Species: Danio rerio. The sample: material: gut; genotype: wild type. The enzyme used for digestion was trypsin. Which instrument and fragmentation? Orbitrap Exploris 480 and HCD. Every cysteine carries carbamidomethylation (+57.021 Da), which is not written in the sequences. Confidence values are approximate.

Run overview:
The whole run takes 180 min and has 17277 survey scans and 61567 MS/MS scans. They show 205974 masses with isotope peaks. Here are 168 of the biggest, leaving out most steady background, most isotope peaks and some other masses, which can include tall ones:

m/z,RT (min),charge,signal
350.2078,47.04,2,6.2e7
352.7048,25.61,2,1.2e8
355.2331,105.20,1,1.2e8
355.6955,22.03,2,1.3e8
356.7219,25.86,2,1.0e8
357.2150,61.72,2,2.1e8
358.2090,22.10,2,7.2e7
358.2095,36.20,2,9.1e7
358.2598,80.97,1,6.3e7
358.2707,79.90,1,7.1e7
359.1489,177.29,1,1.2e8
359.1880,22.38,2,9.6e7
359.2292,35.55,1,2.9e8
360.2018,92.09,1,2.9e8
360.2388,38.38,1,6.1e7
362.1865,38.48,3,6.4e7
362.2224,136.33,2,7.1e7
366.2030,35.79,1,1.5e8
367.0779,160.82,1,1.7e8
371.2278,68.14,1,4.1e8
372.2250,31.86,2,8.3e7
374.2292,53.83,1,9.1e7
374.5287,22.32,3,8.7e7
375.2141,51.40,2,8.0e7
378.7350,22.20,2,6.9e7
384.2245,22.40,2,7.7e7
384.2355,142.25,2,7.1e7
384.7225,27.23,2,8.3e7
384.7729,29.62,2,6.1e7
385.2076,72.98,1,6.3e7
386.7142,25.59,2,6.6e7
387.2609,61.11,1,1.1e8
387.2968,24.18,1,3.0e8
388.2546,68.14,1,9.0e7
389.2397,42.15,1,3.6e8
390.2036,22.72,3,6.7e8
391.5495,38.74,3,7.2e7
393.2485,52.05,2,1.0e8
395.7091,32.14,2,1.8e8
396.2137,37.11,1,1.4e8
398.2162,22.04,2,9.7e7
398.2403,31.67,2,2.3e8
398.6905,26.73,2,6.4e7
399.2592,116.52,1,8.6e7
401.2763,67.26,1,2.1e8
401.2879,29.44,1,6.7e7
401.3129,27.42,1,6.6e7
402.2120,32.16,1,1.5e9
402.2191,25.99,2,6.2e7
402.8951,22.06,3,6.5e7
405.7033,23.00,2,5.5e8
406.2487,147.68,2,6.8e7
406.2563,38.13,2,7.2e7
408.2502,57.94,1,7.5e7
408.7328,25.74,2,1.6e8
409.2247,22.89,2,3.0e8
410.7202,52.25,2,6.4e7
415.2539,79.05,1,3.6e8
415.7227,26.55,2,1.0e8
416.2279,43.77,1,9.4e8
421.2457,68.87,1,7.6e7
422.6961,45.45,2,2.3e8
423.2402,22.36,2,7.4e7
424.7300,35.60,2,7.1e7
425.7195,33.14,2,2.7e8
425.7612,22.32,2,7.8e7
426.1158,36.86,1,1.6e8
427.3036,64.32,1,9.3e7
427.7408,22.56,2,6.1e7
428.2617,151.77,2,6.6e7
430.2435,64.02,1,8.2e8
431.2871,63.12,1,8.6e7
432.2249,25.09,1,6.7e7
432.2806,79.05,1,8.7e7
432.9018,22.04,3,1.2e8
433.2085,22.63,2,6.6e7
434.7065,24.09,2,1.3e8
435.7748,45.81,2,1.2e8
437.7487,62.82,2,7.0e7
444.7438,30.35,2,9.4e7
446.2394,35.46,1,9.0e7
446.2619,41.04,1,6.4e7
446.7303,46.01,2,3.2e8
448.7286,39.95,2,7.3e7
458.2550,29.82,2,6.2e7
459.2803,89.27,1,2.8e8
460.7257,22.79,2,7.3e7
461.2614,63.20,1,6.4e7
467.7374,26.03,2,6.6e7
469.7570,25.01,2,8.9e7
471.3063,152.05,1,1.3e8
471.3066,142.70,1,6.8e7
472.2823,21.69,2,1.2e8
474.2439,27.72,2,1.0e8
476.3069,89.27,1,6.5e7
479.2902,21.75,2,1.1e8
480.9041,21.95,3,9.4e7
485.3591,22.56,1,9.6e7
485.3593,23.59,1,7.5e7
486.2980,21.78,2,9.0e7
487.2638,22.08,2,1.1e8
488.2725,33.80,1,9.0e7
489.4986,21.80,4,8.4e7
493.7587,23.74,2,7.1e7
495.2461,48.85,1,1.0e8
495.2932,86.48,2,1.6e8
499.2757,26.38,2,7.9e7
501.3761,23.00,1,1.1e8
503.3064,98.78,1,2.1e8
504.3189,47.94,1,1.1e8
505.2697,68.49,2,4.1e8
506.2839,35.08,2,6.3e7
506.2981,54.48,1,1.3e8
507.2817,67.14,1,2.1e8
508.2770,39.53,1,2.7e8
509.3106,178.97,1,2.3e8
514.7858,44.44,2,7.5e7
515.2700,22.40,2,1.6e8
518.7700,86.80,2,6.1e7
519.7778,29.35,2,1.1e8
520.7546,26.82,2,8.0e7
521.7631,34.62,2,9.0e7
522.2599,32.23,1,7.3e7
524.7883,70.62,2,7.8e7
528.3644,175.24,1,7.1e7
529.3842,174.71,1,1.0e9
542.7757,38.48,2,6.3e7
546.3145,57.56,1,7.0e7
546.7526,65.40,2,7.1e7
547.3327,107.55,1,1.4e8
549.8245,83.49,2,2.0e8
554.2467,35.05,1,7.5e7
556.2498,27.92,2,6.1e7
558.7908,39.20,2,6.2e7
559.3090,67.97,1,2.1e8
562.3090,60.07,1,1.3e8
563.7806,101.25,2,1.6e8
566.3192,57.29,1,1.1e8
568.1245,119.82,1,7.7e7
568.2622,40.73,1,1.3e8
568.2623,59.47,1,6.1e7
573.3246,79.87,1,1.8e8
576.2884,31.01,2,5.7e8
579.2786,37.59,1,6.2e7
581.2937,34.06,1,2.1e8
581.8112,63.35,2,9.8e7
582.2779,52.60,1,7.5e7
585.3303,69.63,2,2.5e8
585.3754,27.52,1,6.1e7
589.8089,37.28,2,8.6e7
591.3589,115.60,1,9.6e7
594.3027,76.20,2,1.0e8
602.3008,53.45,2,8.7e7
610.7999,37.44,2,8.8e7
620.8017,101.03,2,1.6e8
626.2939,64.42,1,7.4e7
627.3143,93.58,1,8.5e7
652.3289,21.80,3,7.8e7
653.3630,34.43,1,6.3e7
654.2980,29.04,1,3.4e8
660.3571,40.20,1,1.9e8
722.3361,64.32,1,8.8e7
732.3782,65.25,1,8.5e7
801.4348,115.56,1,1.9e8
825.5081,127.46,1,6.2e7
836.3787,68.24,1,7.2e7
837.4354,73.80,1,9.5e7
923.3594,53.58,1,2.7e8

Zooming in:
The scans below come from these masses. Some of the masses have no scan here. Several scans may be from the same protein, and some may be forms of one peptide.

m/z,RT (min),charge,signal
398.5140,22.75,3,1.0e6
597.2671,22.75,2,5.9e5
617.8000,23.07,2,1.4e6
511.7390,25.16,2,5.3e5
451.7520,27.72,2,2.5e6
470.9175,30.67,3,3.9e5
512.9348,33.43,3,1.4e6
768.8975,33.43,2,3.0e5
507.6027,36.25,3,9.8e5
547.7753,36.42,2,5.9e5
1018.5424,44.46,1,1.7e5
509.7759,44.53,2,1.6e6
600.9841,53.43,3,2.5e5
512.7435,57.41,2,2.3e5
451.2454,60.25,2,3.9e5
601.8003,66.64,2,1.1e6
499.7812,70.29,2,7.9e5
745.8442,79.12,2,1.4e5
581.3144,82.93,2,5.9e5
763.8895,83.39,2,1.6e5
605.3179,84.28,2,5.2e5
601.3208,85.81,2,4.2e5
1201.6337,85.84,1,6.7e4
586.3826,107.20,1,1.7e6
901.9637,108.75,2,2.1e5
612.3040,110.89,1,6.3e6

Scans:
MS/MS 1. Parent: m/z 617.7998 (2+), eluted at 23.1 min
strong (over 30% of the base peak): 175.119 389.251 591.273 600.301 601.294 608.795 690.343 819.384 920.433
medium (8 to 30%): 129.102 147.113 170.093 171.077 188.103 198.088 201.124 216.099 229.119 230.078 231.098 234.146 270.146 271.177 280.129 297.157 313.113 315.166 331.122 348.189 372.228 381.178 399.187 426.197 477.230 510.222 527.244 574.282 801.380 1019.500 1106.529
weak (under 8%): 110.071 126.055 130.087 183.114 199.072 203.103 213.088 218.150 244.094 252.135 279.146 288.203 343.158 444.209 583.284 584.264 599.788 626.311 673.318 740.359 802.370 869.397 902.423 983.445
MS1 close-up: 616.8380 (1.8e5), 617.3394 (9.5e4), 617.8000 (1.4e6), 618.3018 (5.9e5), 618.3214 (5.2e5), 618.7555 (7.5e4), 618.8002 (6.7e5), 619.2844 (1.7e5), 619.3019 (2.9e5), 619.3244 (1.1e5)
Proposed sequence: QSVTEVNENSK
Reliability: 0.99
From: C-1-tetrahydrofolate synthase, cytoplasmic (mthfd1b, Q7ZVV5)
Peak labels: 129.102 = y1-H2O, 130.087 = y1-NH3, 147.113 = y1, 183.114 = internal VT-H2O, 188.103 = a2, 198.088 = b2-H2O, 199.072 = b2-NH3, 201.124 = internal VT, 203.103 = internal TE-CO, 213.088 = internal TE-H2O, 216.099 = b2, 229.119 = internal EV, 231.098 = internal TE, 234.146 = y2, 244.094 = internal NE, 297.157 = b3-H2O, 315.166 = b3, 348.189 = y3, 399.187 = b4-NH3, 444.209 = internal TEVN, 477.230 = y4, 527.244 = b5-H2O, 591.273 = y5, 608.795 = precursor-H2O^2, 626.311 = b6-H2O, 673.318 = y6-NH3, 690.343 = y6, 740.359 = b7-H2O, 801.380 = y7-H2O, 819.384 = y7, 869.397 = b8-H2O, 902.423 = y8-H2O, 920.433 = y8, 983.445 = b9-H2O, 1019.500 = y9, 1106.529 = y10

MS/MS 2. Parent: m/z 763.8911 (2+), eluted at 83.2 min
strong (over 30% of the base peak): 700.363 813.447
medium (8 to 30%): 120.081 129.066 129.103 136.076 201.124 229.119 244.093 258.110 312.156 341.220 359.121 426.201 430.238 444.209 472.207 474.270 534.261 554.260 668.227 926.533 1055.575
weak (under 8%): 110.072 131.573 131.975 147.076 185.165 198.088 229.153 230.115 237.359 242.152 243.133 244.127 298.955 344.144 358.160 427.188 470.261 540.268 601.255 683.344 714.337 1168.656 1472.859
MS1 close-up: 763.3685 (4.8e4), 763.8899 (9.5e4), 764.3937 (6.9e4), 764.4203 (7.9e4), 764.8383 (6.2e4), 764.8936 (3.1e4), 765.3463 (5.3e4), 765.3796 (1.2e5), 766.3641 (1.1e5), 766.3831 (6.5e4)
Proposed sequence: GADDIELLPEAQQK
Reliability: 0.99
From: C-1-tetrahydrofolate synthase, cytoplasmic (mthfd1b, Q7ZVV5)
Peak labels: 129.066 = b2, 129.103 = y1-H2O, 201.124 = internal DI-CO, 229.119 = internal DI, 243.133 = internal IE, 244.093 = b3, 344.144 = internal DDI, 358.160 = internal DIE, 359.121 = b4, 426.201 = internal PEAQ, 444.209 = a5, 472.207 = b5, 474.270 = y4, 554.260 = internal PEAQQ, 601.255 = b6, 683.344 = y6-NH3, 700.363 = y6, 714.337 = b7, 813.447 = y7, 926.533 = y8, 1055.575 = y9, 1168.656 = y10

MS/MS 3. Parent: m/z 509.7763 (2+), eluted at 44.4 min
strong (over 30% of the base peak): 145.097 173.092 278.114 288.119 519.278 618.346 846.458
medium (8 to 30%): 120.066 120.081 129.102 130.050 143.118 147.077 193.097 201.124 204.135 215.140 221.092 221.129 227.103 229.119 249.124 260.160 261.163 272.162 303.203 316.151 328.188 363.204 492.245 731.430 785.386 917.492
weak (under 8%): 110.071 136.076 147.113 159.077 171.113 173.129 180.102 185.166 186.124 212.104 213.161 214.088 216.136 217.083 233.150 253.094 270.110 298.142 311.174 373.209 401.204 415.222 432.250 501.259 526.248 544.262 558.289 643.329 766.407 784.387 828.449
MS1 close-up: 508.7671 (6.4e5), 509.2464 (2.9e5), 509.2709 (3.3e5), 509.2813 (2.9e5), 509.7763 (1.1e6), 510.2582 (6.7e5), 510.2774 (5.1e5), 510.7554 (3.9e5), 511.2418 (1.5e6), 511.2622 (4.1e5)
Proposed sequence: TADLVSEVGK
Reliability: 0.99
From: C-1-tetrahydrofolate synthase, cytoplasmic (mthfd1b, Q7ZVV5)
Peak labels: 129.102 = y1-H2O, 145.097 = a2, 147.113 = y1, 173.092 = b2, 185.166 = internal LV-CO, 186.124 = y2-H2O, 201.124 = internal DL-CO, 204.135 = y2, 213.161 = internal LV, 217.083 = internal SE, 229.119 = internal DL, 270.110 = b3-H2O, 288.119 = b3, 298.142 = internal VSE-H2O, 303.203 = y3, 316.151 = internal VSE, 328.188 = internal DLV, 373.209 = a4, 401.204 = b4, 415.222 = y4-NH3, 432.250 = y4, 501.259 = precursor-NH3^2, 519.278 = y5, 618.346 = y6, 731.430 = y7, 828.449 = y8-H2O, 846.458 = y8, 917.492 = y9

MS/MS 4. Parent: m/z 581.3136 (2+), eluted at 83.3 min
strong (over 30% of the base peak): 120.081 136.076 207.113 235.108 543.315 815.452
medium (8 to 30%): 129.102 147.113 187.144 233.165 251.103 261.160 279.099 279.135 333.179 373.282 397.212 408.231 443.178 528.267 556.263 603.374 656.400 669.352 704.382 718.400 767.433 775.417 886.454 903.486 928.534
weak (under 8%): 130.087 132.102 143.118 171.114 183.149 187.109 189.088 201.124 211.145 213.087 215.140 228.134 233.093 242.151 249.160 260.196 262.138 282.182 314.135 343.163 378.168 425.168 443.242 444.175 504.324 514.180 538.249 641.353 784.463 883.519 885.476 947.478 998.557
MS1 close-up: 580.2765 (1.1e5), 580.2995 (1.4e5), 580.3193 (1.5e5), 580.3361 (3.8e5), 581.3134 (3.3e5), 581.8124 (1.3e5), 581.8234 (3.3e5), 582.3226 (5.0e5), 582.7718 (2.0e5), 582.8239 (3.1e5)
Proposed sequence: YDVQLPIADK
Reliability: 0.99
From: C-1-tetrahydrofolate synthase, cytoplasmic (mthfd1b, Q7ZVV5)
Peak labels: 129.102 = y1-H2O, 130.087 = y1-NH3, 136.076 = immonium Y, 147.113 = y1, 251.103 = a2, 262.138 = y2, 279.099 = b2, 282.182 = internal PIA, 333.179 = y3, 343.163 = internal DVQ, 378.168 = b3, 397.212 = internal PIAD, 543.315 = y5, 656.400 = y6, 767.433 = y7-NH3, 784.463 = y7, 883.519 = y8, 998.557 = y9

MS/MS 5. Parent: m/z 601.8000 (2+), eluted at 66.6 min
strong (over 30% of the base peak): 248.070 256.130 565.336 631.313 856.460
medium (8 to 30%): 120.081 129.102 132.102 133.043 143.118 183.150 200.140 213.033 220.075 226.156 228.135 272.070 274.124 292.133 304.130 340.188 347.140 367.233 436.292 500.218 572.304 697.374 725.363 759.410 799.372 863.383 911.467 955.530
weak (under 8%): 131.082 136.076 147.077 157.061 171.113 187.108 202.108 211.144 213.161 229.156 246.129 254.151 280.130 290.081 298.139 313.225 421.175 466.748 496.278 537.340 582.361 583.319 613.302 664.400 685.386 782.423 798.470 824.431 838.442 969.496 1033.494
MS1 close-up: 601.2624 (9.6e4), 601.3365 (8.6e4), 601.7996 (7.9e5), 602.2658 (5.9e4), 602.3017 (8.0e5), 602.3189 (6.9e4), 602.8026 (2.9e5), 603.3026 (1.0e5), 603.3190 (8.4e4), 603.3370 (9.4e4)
Proposed sequence: SCVPKPIECL
Reliability: 0.99
From: C-1-tetrahydrofolate synthase, cytoplasmic (mthfd1b, Q7ZVV5)
Peak labels: 132.102 = y1, 133.043 = immonium C(cam), 183.150 = internal PI-CO, 211.144 = internal PI, 220.075 = a2, 226.156 = internal PK, 248.070 = b2, 272.070 = internal EC-H2O, 274.124 = y2-H2O, 290.081 = internal EC, 292.133 = y2, 340.188 = internal PIE, 347.140 = b3, 421.175 = y3, 436.292 = internal PKPI, 500.218 = internal PIEC, 565.336 = internal PKPIE, 613.302 = y5-H2O, 631.313 = y5, 725.363 = internal PKPIEC, 759.410 = y6, 782.423 = b7, 856.460 = y7, 911.467 = b8, 955.530 = y8

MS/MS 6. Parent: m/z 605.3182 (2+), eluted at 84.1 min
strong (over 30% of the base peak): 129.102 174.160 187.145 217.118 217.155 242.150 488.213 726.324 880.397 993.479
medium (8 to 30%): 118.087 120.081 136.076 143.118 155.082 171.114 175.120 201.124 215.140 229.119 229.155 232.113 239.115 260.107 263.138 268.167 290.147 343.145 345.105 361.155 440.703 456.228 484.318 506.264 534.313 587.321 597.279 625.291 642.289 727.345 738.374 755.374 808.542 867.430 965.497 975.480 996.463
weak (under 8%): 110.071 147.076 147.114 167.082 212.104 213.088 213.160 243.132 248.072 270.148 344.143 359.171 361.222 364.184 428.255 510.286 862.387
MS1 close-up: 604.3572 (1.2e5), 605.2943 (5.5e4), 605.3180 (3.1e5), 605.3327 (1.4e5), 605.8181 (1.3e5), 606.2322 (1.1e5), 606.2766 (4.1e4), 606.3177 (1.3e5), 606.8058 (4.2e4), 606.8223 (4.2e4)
Proposed sequence: THPNFEPGLVV
Reliability: 0.99
From: C-1-tetrahydrofolate synthase, cytoplasmic (mthfd1b, Q7ZVV5)
Peak labels: 110.071 = immonium H, 118.087 = y1, 120.081 = immonium F, 217.155 = y2, 239.115 = b2, 268.167 = internal PGL, 359.171 = internal PNF, 440.703 = b8^2, 484.318 = y5, 488.213 = internal PNFE, 597.279 = b5, 642.289 = internal PNFEPG, 726.324 = b6, 862.387 = b8-H2O, 880.397 = b8, 975.480 = b9-H2O, 993.479 = b9

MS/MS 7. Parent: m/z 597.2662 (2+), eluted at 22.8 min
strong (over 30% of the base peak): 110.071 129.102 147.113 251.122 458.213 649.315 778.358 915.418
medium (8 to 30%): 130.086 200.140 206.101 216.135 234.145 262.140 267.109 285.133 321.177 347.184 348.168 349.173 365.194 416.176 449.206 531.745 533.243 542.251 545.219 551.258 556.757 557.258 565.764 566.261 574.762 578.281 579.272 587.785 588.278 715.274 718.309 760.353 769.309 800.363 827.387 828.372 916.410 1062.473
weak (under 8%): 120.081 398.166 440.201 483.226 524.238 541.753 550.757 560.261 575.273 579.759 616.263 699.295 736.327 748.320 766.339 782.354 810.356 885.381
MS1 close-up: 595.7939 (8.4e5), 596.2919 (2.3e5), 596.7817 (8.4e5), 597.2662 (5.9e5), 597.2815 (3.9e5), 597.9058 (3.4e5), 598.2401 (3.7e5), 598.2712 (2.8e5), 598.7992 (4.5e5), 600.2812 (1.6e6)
Proposed sequence: MFHEATQSDK
Reliability: 0.99
From: C-1-tetrahydrofolate synthase, cytoplasmic (mthfd1b, Q7ZVV5)
Peak labels: 110.071 = immonium H, 120.081 = immonium F, 129.102 = y1-H2O, 130.086 = y1-NH3, 147.113 = y1, 251.122 = a2, 262.140 = y2, 267.109 = internal HE, 285.133 = internal FH, 349.173 = y3, 398.166 = b3-H2O, 416.176 = b3, 449.206 = y8-H2O^2, 458.213 = y8^2, 531.745 = y9^2, 545.219 = b4, 578.281 = y5, 616.263 = b5, 649.315 = y6, 699.295 = b6-H2O, 760.353 = y7-H2O, 778.358 = y7, 915.418 = y8

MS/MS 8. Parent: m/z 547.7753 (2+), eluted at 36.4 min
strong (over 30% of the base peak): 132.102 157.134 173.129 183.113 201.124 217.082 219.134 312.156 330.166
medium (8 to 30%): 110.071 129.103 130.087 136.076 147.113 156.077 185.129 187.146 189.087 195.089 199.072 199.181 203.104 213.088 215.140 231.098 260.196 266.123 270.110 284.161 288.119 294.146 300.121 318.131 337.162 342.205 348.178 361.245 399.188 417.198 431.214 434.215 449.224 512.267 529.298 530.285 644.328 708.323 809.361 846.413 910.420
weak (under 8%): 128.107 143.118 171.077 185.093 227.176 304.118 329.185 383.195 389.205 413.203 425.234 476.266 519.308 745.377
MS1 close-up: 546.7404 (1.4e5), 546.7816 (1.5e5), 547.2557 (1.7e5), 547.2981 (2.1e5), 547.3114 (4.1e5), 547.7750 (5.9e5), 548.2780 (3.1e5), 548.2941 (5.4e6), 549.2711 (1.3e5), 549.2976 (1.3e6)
Proposed sequence: ALTTGLEDM[+15.9949]K
Reliability: 0.80
Not ruled out: something unlisted (0.20)
From: C-1-tetrahydrofolate synthase, cytoplasmic (mthfd1b, Q7ZVV5), if the peptide is right
Peak labels: 129.103 = y1-H2O, 130.087 = y1-NH3, 147.113 = y1, 157.134 = a2, 185.129 = b2, 294.146 = y2, 644.328 = y6-CH4SO, 708.323 = y6, 745.377 = y7-CH4SO, 809.361 = y7, 910.420 = y8

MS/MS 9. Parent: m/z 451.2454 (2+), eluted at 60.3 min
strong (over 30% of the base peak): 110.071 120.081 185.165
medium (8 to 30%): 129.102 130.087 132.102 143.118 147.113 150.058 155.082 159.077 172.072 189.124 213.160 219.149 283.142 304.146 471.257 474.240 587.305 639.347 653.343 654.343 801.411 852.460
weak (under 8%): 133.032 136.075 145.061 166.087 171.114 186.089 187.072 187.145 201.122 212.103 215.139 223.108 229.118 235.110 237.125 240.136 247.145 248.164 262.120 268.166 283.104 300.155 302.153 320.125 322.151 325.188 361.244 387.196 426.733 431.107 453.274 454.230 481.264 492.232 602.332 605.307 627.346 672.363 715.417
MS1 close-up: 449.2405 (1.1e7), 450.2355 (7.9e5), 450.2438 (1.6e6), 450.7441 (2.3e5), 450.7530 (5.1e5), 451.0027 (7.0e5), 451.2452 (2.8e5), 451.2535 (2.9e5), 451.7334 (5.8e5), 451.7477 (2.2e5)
Proposed sequence: DAIKPNLM
Reliability: 0.70
Not ruled out: something unlisted (0.30)
From: C-1-tetrahydrofolate synthase, cytoplasmic (mthfd1b, Q7ZVV5), if the peptide is right
Peak labels: 150.058 = y1, 159.077 = a2, 187.072 = b2, 300.155 = b3, 474.240 = y4, 602.332 = y5, 639.347 = b6, 715.417 = y6

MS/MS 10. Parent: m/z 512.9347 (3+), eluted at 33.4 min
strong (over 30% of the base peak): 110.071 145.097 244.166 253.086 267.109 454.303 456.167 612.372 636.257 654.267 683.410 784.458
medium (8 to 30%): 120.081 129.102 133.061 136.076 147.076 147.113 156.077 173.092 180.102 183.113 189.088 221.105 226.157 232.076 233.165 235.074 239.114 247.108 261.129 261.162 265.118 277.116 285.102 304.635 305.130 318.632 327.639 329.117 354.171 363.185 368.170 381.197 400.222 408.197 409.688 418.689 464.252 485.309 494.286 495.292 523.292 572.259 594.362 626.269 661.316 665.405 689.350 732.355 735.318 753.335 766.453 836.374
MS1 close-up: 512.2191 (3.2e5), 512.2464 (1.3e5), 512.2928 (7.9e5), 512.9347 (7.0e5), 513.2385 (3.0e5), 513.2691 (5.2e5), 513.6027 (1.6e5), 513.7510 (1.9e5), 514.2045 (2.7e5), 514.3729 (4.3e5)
Proposed sequence: M[+15.9949]HGGGPTVTAGTPLPK
Reliability: 0.98
From: C-1-tetrahydrofolate synthase, cytoplasmic (mthfd1b, Q7ZVV5)
Peak labels: 110.071 = immonium H, 129.102 = y1-H2O, 145.097 = internal TA-CO, 147.113 = y1, 173.092 = internal TA, 221.105 = b2-CH4SO, 226.157 = y2-H2O, 244.166 = y2, 277.116 = b6^2, 285.102 = b2, 318.632 = b7-H2O^2, 327.639 = b7^2, 368.170 = b8-H2O^2, 418.689 = b9-H2O^2, 454.303 = y4, 456.167 = b5, 594.362 = y6-H2O, 612.372 = y6, 626.269 = a7, 636.257 = b7-H2O, 654.267 = b7, 665.405 = y7-H2O, 683.410 = y7, 735.318 = b8-H2O, 753.335 = b8, 766.453 = y8-H2O, 784.458 = y8, 836.374 = b9-H2O

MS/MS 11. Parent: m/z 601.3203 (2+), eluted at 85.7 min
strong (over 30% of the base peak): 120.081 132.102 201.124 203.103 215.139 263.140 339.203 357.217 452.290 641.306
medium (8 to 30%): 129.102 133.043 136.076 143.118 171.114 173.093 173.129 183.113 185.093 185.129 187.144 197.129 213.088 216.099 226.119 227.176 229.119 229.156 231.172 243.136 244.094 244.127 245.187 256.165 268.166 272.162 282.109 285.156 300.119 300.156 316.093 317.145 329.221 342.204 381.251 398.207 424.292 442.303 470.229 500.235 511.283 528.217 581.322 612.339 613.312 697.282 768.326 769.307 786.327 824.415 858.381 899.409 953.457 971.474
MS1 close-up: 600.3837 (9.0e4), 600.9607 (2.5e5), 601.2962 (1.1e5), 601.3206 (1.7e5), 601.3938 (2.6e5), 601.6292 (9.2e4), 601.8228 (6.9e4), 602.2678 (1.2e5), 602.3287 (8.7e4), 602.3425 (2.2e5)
Proposed sequence: LPQTATETEVL
Reliability: 0.99
From: C-1-tetrahydrofolate synthase, cytoplasmic (mthfd1b, Q7ZVV5)
Peak labels: 132.102 = y1, 231.172 = y2, 339.203 = b3, 342.204 = y3-H2O, 511.283 = b5, 612.339 = b6, 824.415 = b8-H2O, 953.457 = b9-H2O, 971.474 = b9

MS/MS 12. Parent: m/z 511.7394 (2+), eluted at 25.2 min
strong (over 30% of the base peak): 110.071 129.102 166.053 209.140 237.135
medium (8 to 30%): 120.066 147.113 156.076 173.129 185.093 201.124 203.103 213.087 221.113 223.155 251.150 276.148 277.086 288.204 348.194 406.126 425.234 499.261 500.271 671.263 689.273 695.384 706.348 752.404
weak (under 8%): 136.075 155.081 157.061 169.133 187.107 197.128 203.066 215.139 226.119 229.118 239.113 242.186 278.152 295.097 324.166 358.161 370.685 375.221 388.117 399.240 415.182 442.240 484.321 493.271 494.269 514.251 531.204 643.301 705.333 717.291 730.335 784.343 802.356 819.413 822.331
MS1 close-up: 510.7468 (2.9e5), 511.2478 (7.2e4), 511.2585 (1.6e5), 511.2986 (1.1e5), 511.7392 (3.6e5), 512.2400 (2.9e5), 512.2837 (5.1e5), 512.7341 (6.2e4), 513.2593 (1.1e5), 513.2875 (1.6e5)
Proposed sequence: LKEEVEEM[+15.9949]
Reliability: 0.65
Not ruled out: something unlisted (0.35)
From: C-1-tetrahydrofolate synthase, cytoplasmic (mthfd1b, Q7ZVV5), if the peptide is right
Peak labels: 166.053 = y1, 242.186 = b2, 277.086 = y2-H2O, 295.097 = y2, 406.126 = y3-H2O, 500.271 = b4, 717.291 = y6-CH4SO

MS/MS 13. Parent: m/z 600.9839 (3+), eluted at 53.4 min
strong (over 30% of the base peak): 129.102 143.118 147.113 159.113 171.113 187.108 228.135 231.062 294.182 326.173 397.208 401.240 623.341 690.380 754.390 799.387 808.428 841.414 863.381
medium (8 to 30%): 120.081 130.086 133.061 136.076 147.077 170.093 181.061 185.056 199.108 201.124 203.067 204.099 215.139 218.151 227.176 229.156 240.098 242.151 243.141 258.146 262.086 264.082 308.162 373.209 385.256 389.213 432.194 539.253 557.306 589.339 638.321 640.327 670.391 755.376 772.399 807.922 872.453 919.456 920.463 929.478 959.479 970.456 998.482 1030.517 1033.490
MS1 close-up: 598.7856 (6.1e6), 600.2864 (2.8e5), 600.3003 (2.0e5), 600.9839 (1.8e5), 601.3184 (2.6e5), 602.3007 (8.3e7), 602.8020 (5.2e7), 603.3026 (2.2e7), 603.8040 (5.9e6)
Proposed sequence: SVAPEKDVDGLTSINAGK
Reliability: 0.90
From: C-1-tetrahydrofolate synthase, cytoplasmic (mthfd1b, Q7ZVV5)
Peak labels: 129.102 = y1-H2O, 130.086 = y1-NH3, 147.113 = y1, 159.113 = a2, 187.108 = b2, 243.141 = y5-NH3^2, 258.146 = b3, 389.213 = y4, 397.208 = internal VAPE, 690.380 = y7, 755.376 = b15-NH3^2, 772.399 = y15^2, 807.922 = y16^2, 808.428 = b8-H2O, 998.482 = b10

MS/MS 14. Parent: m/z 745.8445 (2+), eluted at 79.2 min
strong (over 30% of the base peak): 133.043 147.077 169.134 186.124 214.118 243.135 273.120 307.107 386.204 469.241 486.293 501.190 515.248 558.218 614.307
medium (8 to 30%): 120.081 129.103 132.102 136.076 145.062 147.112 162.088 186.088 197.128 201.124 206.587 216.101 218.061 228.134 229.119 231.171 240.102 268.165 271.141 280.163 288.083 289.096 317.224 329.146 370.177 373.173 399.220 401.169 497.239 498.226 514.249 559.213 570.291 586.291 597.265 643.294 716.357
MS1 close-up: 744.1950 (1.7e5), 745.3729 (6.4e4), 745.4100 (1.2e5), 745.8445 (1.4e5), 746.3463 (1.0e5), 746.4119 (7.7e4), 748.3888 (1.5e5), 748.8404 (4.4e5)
Proposed sequence: SGQPVTTEDLGVCGA
Reliability: 0.99
From: C-1-tetrahydrofolate synthase, cytoplasmic (mthfd1b, Q7ZVV5)
Peak labels: 133.043 = immonium C(cam), 145.062 = b2, 147.077 = y2, 273.120 = b3, 289.096 = y3-H2O, 307.107 = y3, 370.177 = b4, 469.241 = b5, 570.291 = b6, 643.294 = internal PVTTED

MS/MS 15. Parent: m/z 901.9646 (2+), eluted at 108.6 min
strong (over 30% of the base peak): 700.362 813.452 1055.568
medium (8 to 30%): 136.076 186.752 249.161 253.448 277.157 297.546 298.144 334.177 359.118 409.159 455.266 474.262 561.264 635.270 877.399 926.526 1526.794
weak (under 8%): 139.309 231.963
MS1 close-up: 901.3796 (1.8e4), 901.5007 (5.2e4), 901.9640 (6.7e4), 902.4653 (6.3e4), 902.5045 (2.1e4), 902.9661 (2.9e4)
Against scan 2, this peptide measures about 276.15 Da heavier. Shared peaks include that scan's y4, y6, y7, y8 and y9. Shifted by that mass: that scan's b4 to 635.270 (b6 here), b6 to 877.399 (b8 here).
Proposed sequence: IYGADDIELLPEAQQK
Reliability: 0.99
From: C-1-tetrahydrofolate synthase, cytoplasmic (mthfd1b, Q7ZVV5)
Peak labels: 136.076 = immonium Y, 249.161 = a2, 277.157 = b2, 298.144 = internal PEA, 334.177 = b3, 359.118 = internal GADD, 474.262 = y4, 635.270 = b6, 700.362 = y6, 813.452 = y7, 877.399 = b8, 926.526 = y8, 1055.568 = y9, 1526.794 = y14

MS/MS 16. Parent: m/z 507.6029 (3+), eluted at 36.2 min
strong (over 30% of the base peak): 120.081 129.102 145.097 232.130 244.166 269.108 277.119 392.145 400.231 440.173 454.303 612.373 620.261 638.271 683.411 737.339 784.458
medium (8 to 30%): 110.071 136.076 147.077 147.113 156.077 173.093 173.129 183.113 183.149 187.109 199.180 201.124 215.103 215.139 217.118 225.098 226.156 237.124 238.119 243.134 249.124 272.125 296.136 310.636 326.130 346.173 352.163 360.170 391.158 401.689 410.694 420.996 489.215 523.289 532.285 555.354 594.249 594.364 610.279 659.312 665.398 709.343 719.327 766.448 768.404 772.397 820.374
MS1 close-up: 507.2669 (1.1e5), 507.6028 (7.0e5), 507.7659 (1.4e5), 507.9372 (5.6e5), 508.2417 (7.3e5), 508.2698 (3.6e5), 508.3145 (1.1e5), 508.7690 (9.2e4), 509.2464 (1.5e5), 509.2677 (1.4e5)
Against scan 10, the neutral mass is about 16.00 Da lighter. Recurring here: scan 10's y1, y2, y4, y6, y7 and y8. Moved by the same mass: that scan's b2 to 269.108, b5 to 440.173, b7 to 638.271, b8 to 737.339.
Proposed sequence: MHGGGPTVTAGTPLPK
Reliability: 0.99
From: C-1-tetrahydrofolate synthase, cytoplasmic (mthfd1b, Q7ZVV5)
Peak labels: 110.071 = immonium H, 129.102 = y1-H2O, 145.097 = internal TA-CO, 147.113 = y1, 173.093 = internal TA, 173.129 = internal TV-CO, 183.113 = internal TV-H2O, 201.124 = internal TV, 226.156 = y2-H2O, 244.166 = y2, 269.108 = b2, 310.636 = b7-H2O^2, 326.130 = b3, 360.170 = b8-H2O^2, 410.694 = b9-H2O^2, 440.173 = b5, 454.303 = y4, 555.354 = y5, 594.364 = y6-H2O, 610.279 = a7, 612.373 = y6, 620.261 = b7-H2O, 638.271 = b7, 665.398 = y7-H2O, 683.411 = y7, 709.343 = a8, 719.327 = b8-H2O, 737.339 = b8, 766.448 = y8-H2O, 784.458 = y8, 820.374 = b9-H2O

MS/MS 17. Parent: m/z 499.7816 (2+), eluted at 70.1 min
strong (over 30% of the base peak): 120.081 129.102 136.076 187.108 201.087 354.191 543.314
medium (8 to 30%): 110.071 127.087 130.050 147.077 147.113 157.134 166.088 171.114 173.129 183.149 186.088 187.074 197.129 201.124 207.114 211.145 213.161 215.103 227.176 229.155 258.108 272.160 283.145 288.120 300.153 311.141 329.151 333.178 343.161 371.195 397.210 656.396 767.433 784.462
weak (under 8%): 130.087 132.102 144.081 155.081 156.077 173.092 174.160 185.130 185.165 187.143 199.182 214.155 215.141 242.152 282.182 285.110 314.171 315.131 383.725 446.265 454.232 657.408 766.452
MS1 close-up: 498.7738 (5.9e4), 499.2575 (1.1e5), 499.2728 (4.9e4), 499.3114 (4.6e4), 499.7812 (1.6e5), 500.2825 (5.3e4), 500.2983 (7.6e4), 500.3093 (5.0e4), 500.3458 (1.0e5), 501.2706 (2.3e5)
Relative to scan 4, the neutral mass is about 163.06 Da lighter. Shared peaks include that scan's y1, y3, y5, y6 and y7. Moved by the same mass: scan 4's b3 to 215.103 (b2 here).
Proposed sequence: DVQLPIADK
Reliability: 0.99
From: C-1-tetrahydrofolate synthase, cytoplasmic (mthfd1b, Q7ZVV5)
Peak labels: 129.102 = y1-H2O, 130.087 = y1-NH3, 147.113 = y1, 187.108 = a2, 215.103 = b2, 272.160 = y5^2, 282.182 = internal PIA, 333.178 = y3, 343.161 = b3, 383.725 = y7-H2O^2, 397.210 = internal PIAD, 446.265 = y4, 543.314 = y5, 656.396 = y6, 766.452 = y7-H2O, 767.433 = y7-NH3, 784.462 = y7

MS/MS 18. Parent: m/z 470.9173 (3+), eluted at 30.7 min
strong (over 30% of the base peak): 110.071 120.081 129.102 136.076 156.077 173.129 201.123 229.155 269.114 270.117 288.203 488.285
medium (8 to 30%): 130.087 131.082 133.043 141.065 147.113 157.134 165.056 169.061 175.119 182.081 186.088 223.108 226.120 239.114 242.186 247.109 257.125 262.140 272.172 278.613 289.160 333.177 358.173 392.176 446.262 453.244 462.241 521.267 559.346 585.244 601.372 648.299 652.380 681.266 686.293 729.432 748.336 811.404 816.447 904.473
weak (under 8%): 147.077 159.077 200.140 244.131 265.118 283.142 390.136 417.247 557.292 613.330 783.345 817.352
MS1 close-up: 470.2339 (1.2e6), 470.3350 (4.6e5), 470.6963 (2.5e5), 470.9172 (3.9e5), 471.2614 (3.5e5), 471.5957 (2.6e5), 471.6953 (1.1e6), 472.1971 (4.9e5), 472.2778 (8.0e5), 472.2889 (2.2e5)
Proposed sequence: ANIAHGNSSILADK
Reliability: 0.98
From: C-1-tetrahydrofolate synthase, cytoplasmic (mthfd1b, Q7ZVV5)
Peak labels: 110.071 = immonium H, 129.102 = y1-H2O, 130.087 = y1-NH3, 147.113 = y1, 169.061 = b2-NH3, 186.088 = b2, 244.131 = y2-H2O, 262.140 = y2, 333.177 = y3, 446.262 = y4, 521.267 = y10^2, 559.346 = y5, 613.330 = y12^2, 748.336 = b8-NH3, 904.473 = y9

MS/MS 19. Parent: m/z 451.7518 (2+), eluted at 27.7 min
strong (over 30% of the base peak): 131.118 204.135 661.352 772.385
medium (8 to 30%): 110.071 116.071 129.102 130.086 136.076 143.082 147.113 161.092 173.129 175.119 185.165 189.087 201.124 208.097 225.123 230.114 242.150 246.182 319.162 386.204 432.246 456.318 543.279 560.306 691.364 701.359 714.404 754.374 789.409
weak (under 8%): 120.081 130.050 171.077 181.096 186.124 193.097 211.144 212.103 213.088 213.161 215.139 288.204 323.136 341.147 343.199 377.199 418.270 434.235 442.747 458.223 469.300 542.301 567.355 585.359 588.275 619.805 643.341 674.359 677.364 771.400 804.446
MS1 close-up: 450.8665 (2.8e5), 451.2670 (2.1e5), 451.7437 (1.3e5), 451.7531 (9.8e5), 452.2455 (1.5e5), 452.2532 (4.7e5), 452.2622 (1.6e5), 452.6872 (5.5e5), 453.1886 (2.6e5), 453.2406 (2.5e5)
Proposed sequence: LQTQLDGK
Reliability: 0.99
From: C-1-tetrahydrofolate synthase, cytoplasmic (mthfd1b, Q7ZVV5)
Peak labels: 129.102 = y1-H2O, 130.086 = y1-NH3, 147.113 = y1, 186.124 = y2-H2O, 204.135 = y2, 212.103 = internal QT-H2O, 225.123 = b2-NH3, 230.114 = internal QT, 242.150 = b2, 319.162 = y3, 343.199 = b3, 386.204 = y7-H2O^2, 432.246 = y4, 442.747 = precursor-H2O^2, 458.223 = internal TQLD, 543.279 = y5-NH3, 560.306 = y5, 643.341 = y6-H2O, 661.352 = y6, 771.400 = y7-H2O, 772.385 = y7-NH3, 789.409 = y7

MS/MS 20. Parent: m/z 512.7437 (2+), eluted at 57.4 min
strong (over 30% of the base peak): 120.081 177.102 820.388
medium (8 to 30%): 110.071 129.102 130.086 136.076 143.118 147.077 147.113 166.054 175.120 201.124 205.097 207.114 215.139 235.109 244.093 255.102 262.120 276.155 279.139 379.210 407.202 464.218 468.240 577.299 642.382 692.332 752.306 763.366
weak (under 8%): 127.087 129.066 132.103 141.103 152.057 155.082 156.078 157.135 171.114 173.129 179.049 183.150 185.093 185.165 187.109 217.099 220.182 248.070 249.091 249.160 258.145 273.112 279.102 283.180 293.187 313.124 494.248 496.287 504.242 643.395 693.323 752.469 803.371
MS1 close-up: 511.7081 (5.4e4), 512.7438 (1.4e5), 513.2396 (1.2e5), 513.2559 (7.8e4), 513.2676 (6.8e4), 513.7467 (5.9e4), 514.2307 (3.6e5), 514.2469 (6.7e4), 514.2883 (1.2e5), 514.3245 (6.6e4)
Proposed sequence: GFGADIGMEK
Reliability: 0.99
From: C-1-tetrahydrofolate synthase, cytoplasmic (mthfd1b, Q7ZVV5)
Peak labels: 120.081 = immonium F, 129.066 = internal GA, 129.102 = y1-H2O, 130.086 = y1-NH3, 143.118 = internal IG-CO, 147.113 = y1, 171.114 = internal IG, 177.102 = a2, 205.097 = b2, 244.093 = internal GAD, 258.145 = y2-H2O, 262.120 = b3, 276.155 = y2, 464.218 = y4, 577.299 = y5, 692.332 = y6, 763.366 = y7, 820.388 = y8

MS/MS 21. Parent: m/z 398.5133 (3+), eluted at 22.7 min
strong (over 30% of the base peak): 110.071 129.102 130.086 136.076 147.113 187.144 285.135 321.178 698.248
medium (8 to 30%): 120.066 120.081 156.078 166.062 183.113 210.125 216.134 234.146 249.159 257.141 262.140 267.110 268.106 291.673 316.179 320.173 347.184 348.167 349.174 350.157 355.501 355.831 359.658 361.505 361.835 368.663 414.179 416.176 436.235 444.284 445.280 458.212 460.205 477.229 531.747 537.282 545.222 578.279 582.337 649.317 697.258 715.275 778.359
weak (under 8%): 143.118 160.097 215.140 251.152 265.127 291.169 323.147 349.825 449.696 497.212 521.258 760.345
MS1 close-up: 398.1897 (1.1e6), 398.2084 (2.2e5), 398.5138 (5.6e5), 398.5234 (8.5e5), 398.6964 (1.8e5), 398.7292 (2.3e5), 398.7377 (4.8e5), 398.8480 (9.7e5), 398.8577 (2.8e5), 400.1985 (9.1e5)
Same neutral mass as scan 7, in a different charge state and at about the same time. Shared peaks include scan 7's y1, y2, y3, y5, y6, y7, y8^2 and y9^2.
Proposed sequence: MFHEATQSDK
Reliability: 0.99
From: C-1-tetrahydrofolate synthase, cytoplasmic (mthfd1b, Q7ZVV5)
Peak labels: 110.071 = immonium H, 120.081 = immonium F, 129.102 = y1-H2O, 130.086 = y1-NH3, 147.113 = y1, 262.140 = y2, 349.174 = y3, 414.179 = b7-H2O^2, 416.176 = b3, 449.696 = y8-NH3^2, 458.212 = y8^2, 460.205 = y4-NH3, 477.229 = y4, 531.747 = y9^2, 545.222 = b4, 578.279 = y5, 649.317 = y6, 760.345 = y7-H2O, 778.359 = y7

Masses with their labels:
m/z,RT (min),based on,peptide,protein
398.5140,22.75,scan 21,MFHEATQSDK,mthfd1b
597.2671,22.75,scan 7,MFHEATQSDK,mthfd1b
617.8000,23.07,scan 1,QSVTEVNENSK,mthfd1b
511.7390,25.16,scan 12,LKEEVEEM[+15.9949] (uncertain),"mthfd1b, if the peptide is right"
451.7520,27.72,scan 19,LQTQLDGK,mthfd1b
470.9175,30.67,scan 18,ANIAHGNSSILADK,mthfd1b
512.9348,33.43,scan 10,M[+15.9949]HGGGPTVTAGTPLPK,mthfd1b
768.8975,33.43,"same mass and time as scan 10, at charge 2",M[+15.9949]HGGGPTVTAGTPLPK,mthfd1b
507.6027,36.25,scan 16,MHGGGPTVTAGTPLPK,mthfd1b
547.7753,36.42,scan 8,ALTTGLEDM[+15.9949]K (uncertain),"mthfd1b, if the peptide is right"
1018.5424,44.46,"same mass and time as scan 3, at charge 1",TADLVSEVGK,mthfd1b
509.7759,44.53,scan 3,TADLVSEVGK,mthfd1b
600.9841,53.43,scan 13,SVAPEKDVDGLTSINAGK,mthfd1b
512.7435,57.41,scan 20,GFGADIGMEK,mthfd1b
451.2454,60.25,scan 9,DAIKPNLM (uncertain),"mthfd1b, if the peptide is right"
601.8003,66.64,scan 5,SCVPKPIECL,mthfd1b
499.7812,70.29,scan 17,DVQLPIADK,mthfd1b
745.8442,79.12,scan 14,SGQPVTTEDLGVCGA,mthfd1b
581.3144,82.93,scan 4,YDVQLPIADK,mthfd1b
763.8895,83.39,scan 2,GADDIELLPEAQQK,mthfd1b
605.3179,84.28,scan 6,THPNFEPGLVV,mthfd1b
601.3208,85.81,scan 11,LPQTATETEVL,mthfd1b
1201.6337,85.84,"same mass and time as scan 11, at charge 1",LPQTATETEVL,mthfd1b
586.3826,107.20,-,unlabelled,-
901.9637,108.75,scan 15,IYGADDIELLPEAQQK,mthfd1b
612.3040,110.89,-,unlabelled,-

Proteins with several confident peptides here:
- Scans 1, 2, 3, 4, 5, 6, 7, 10, 11, 13, 14, 15, 16, 17, 18, 19, 20 and 21: 16 peptides of C-1-tetrahydrofolate synthase, cytoplasmic (mthfd1b, Q7ZVV5). These scans cover residues 29-39, 71-92, 116-133, 198-207, 324-333, 362-369, 463-472, 595-609, 639-652, 669-678, 705-720, 815-824 and 832-847 of its 934 residues. Scans 8, 9 and 12 may belong here too.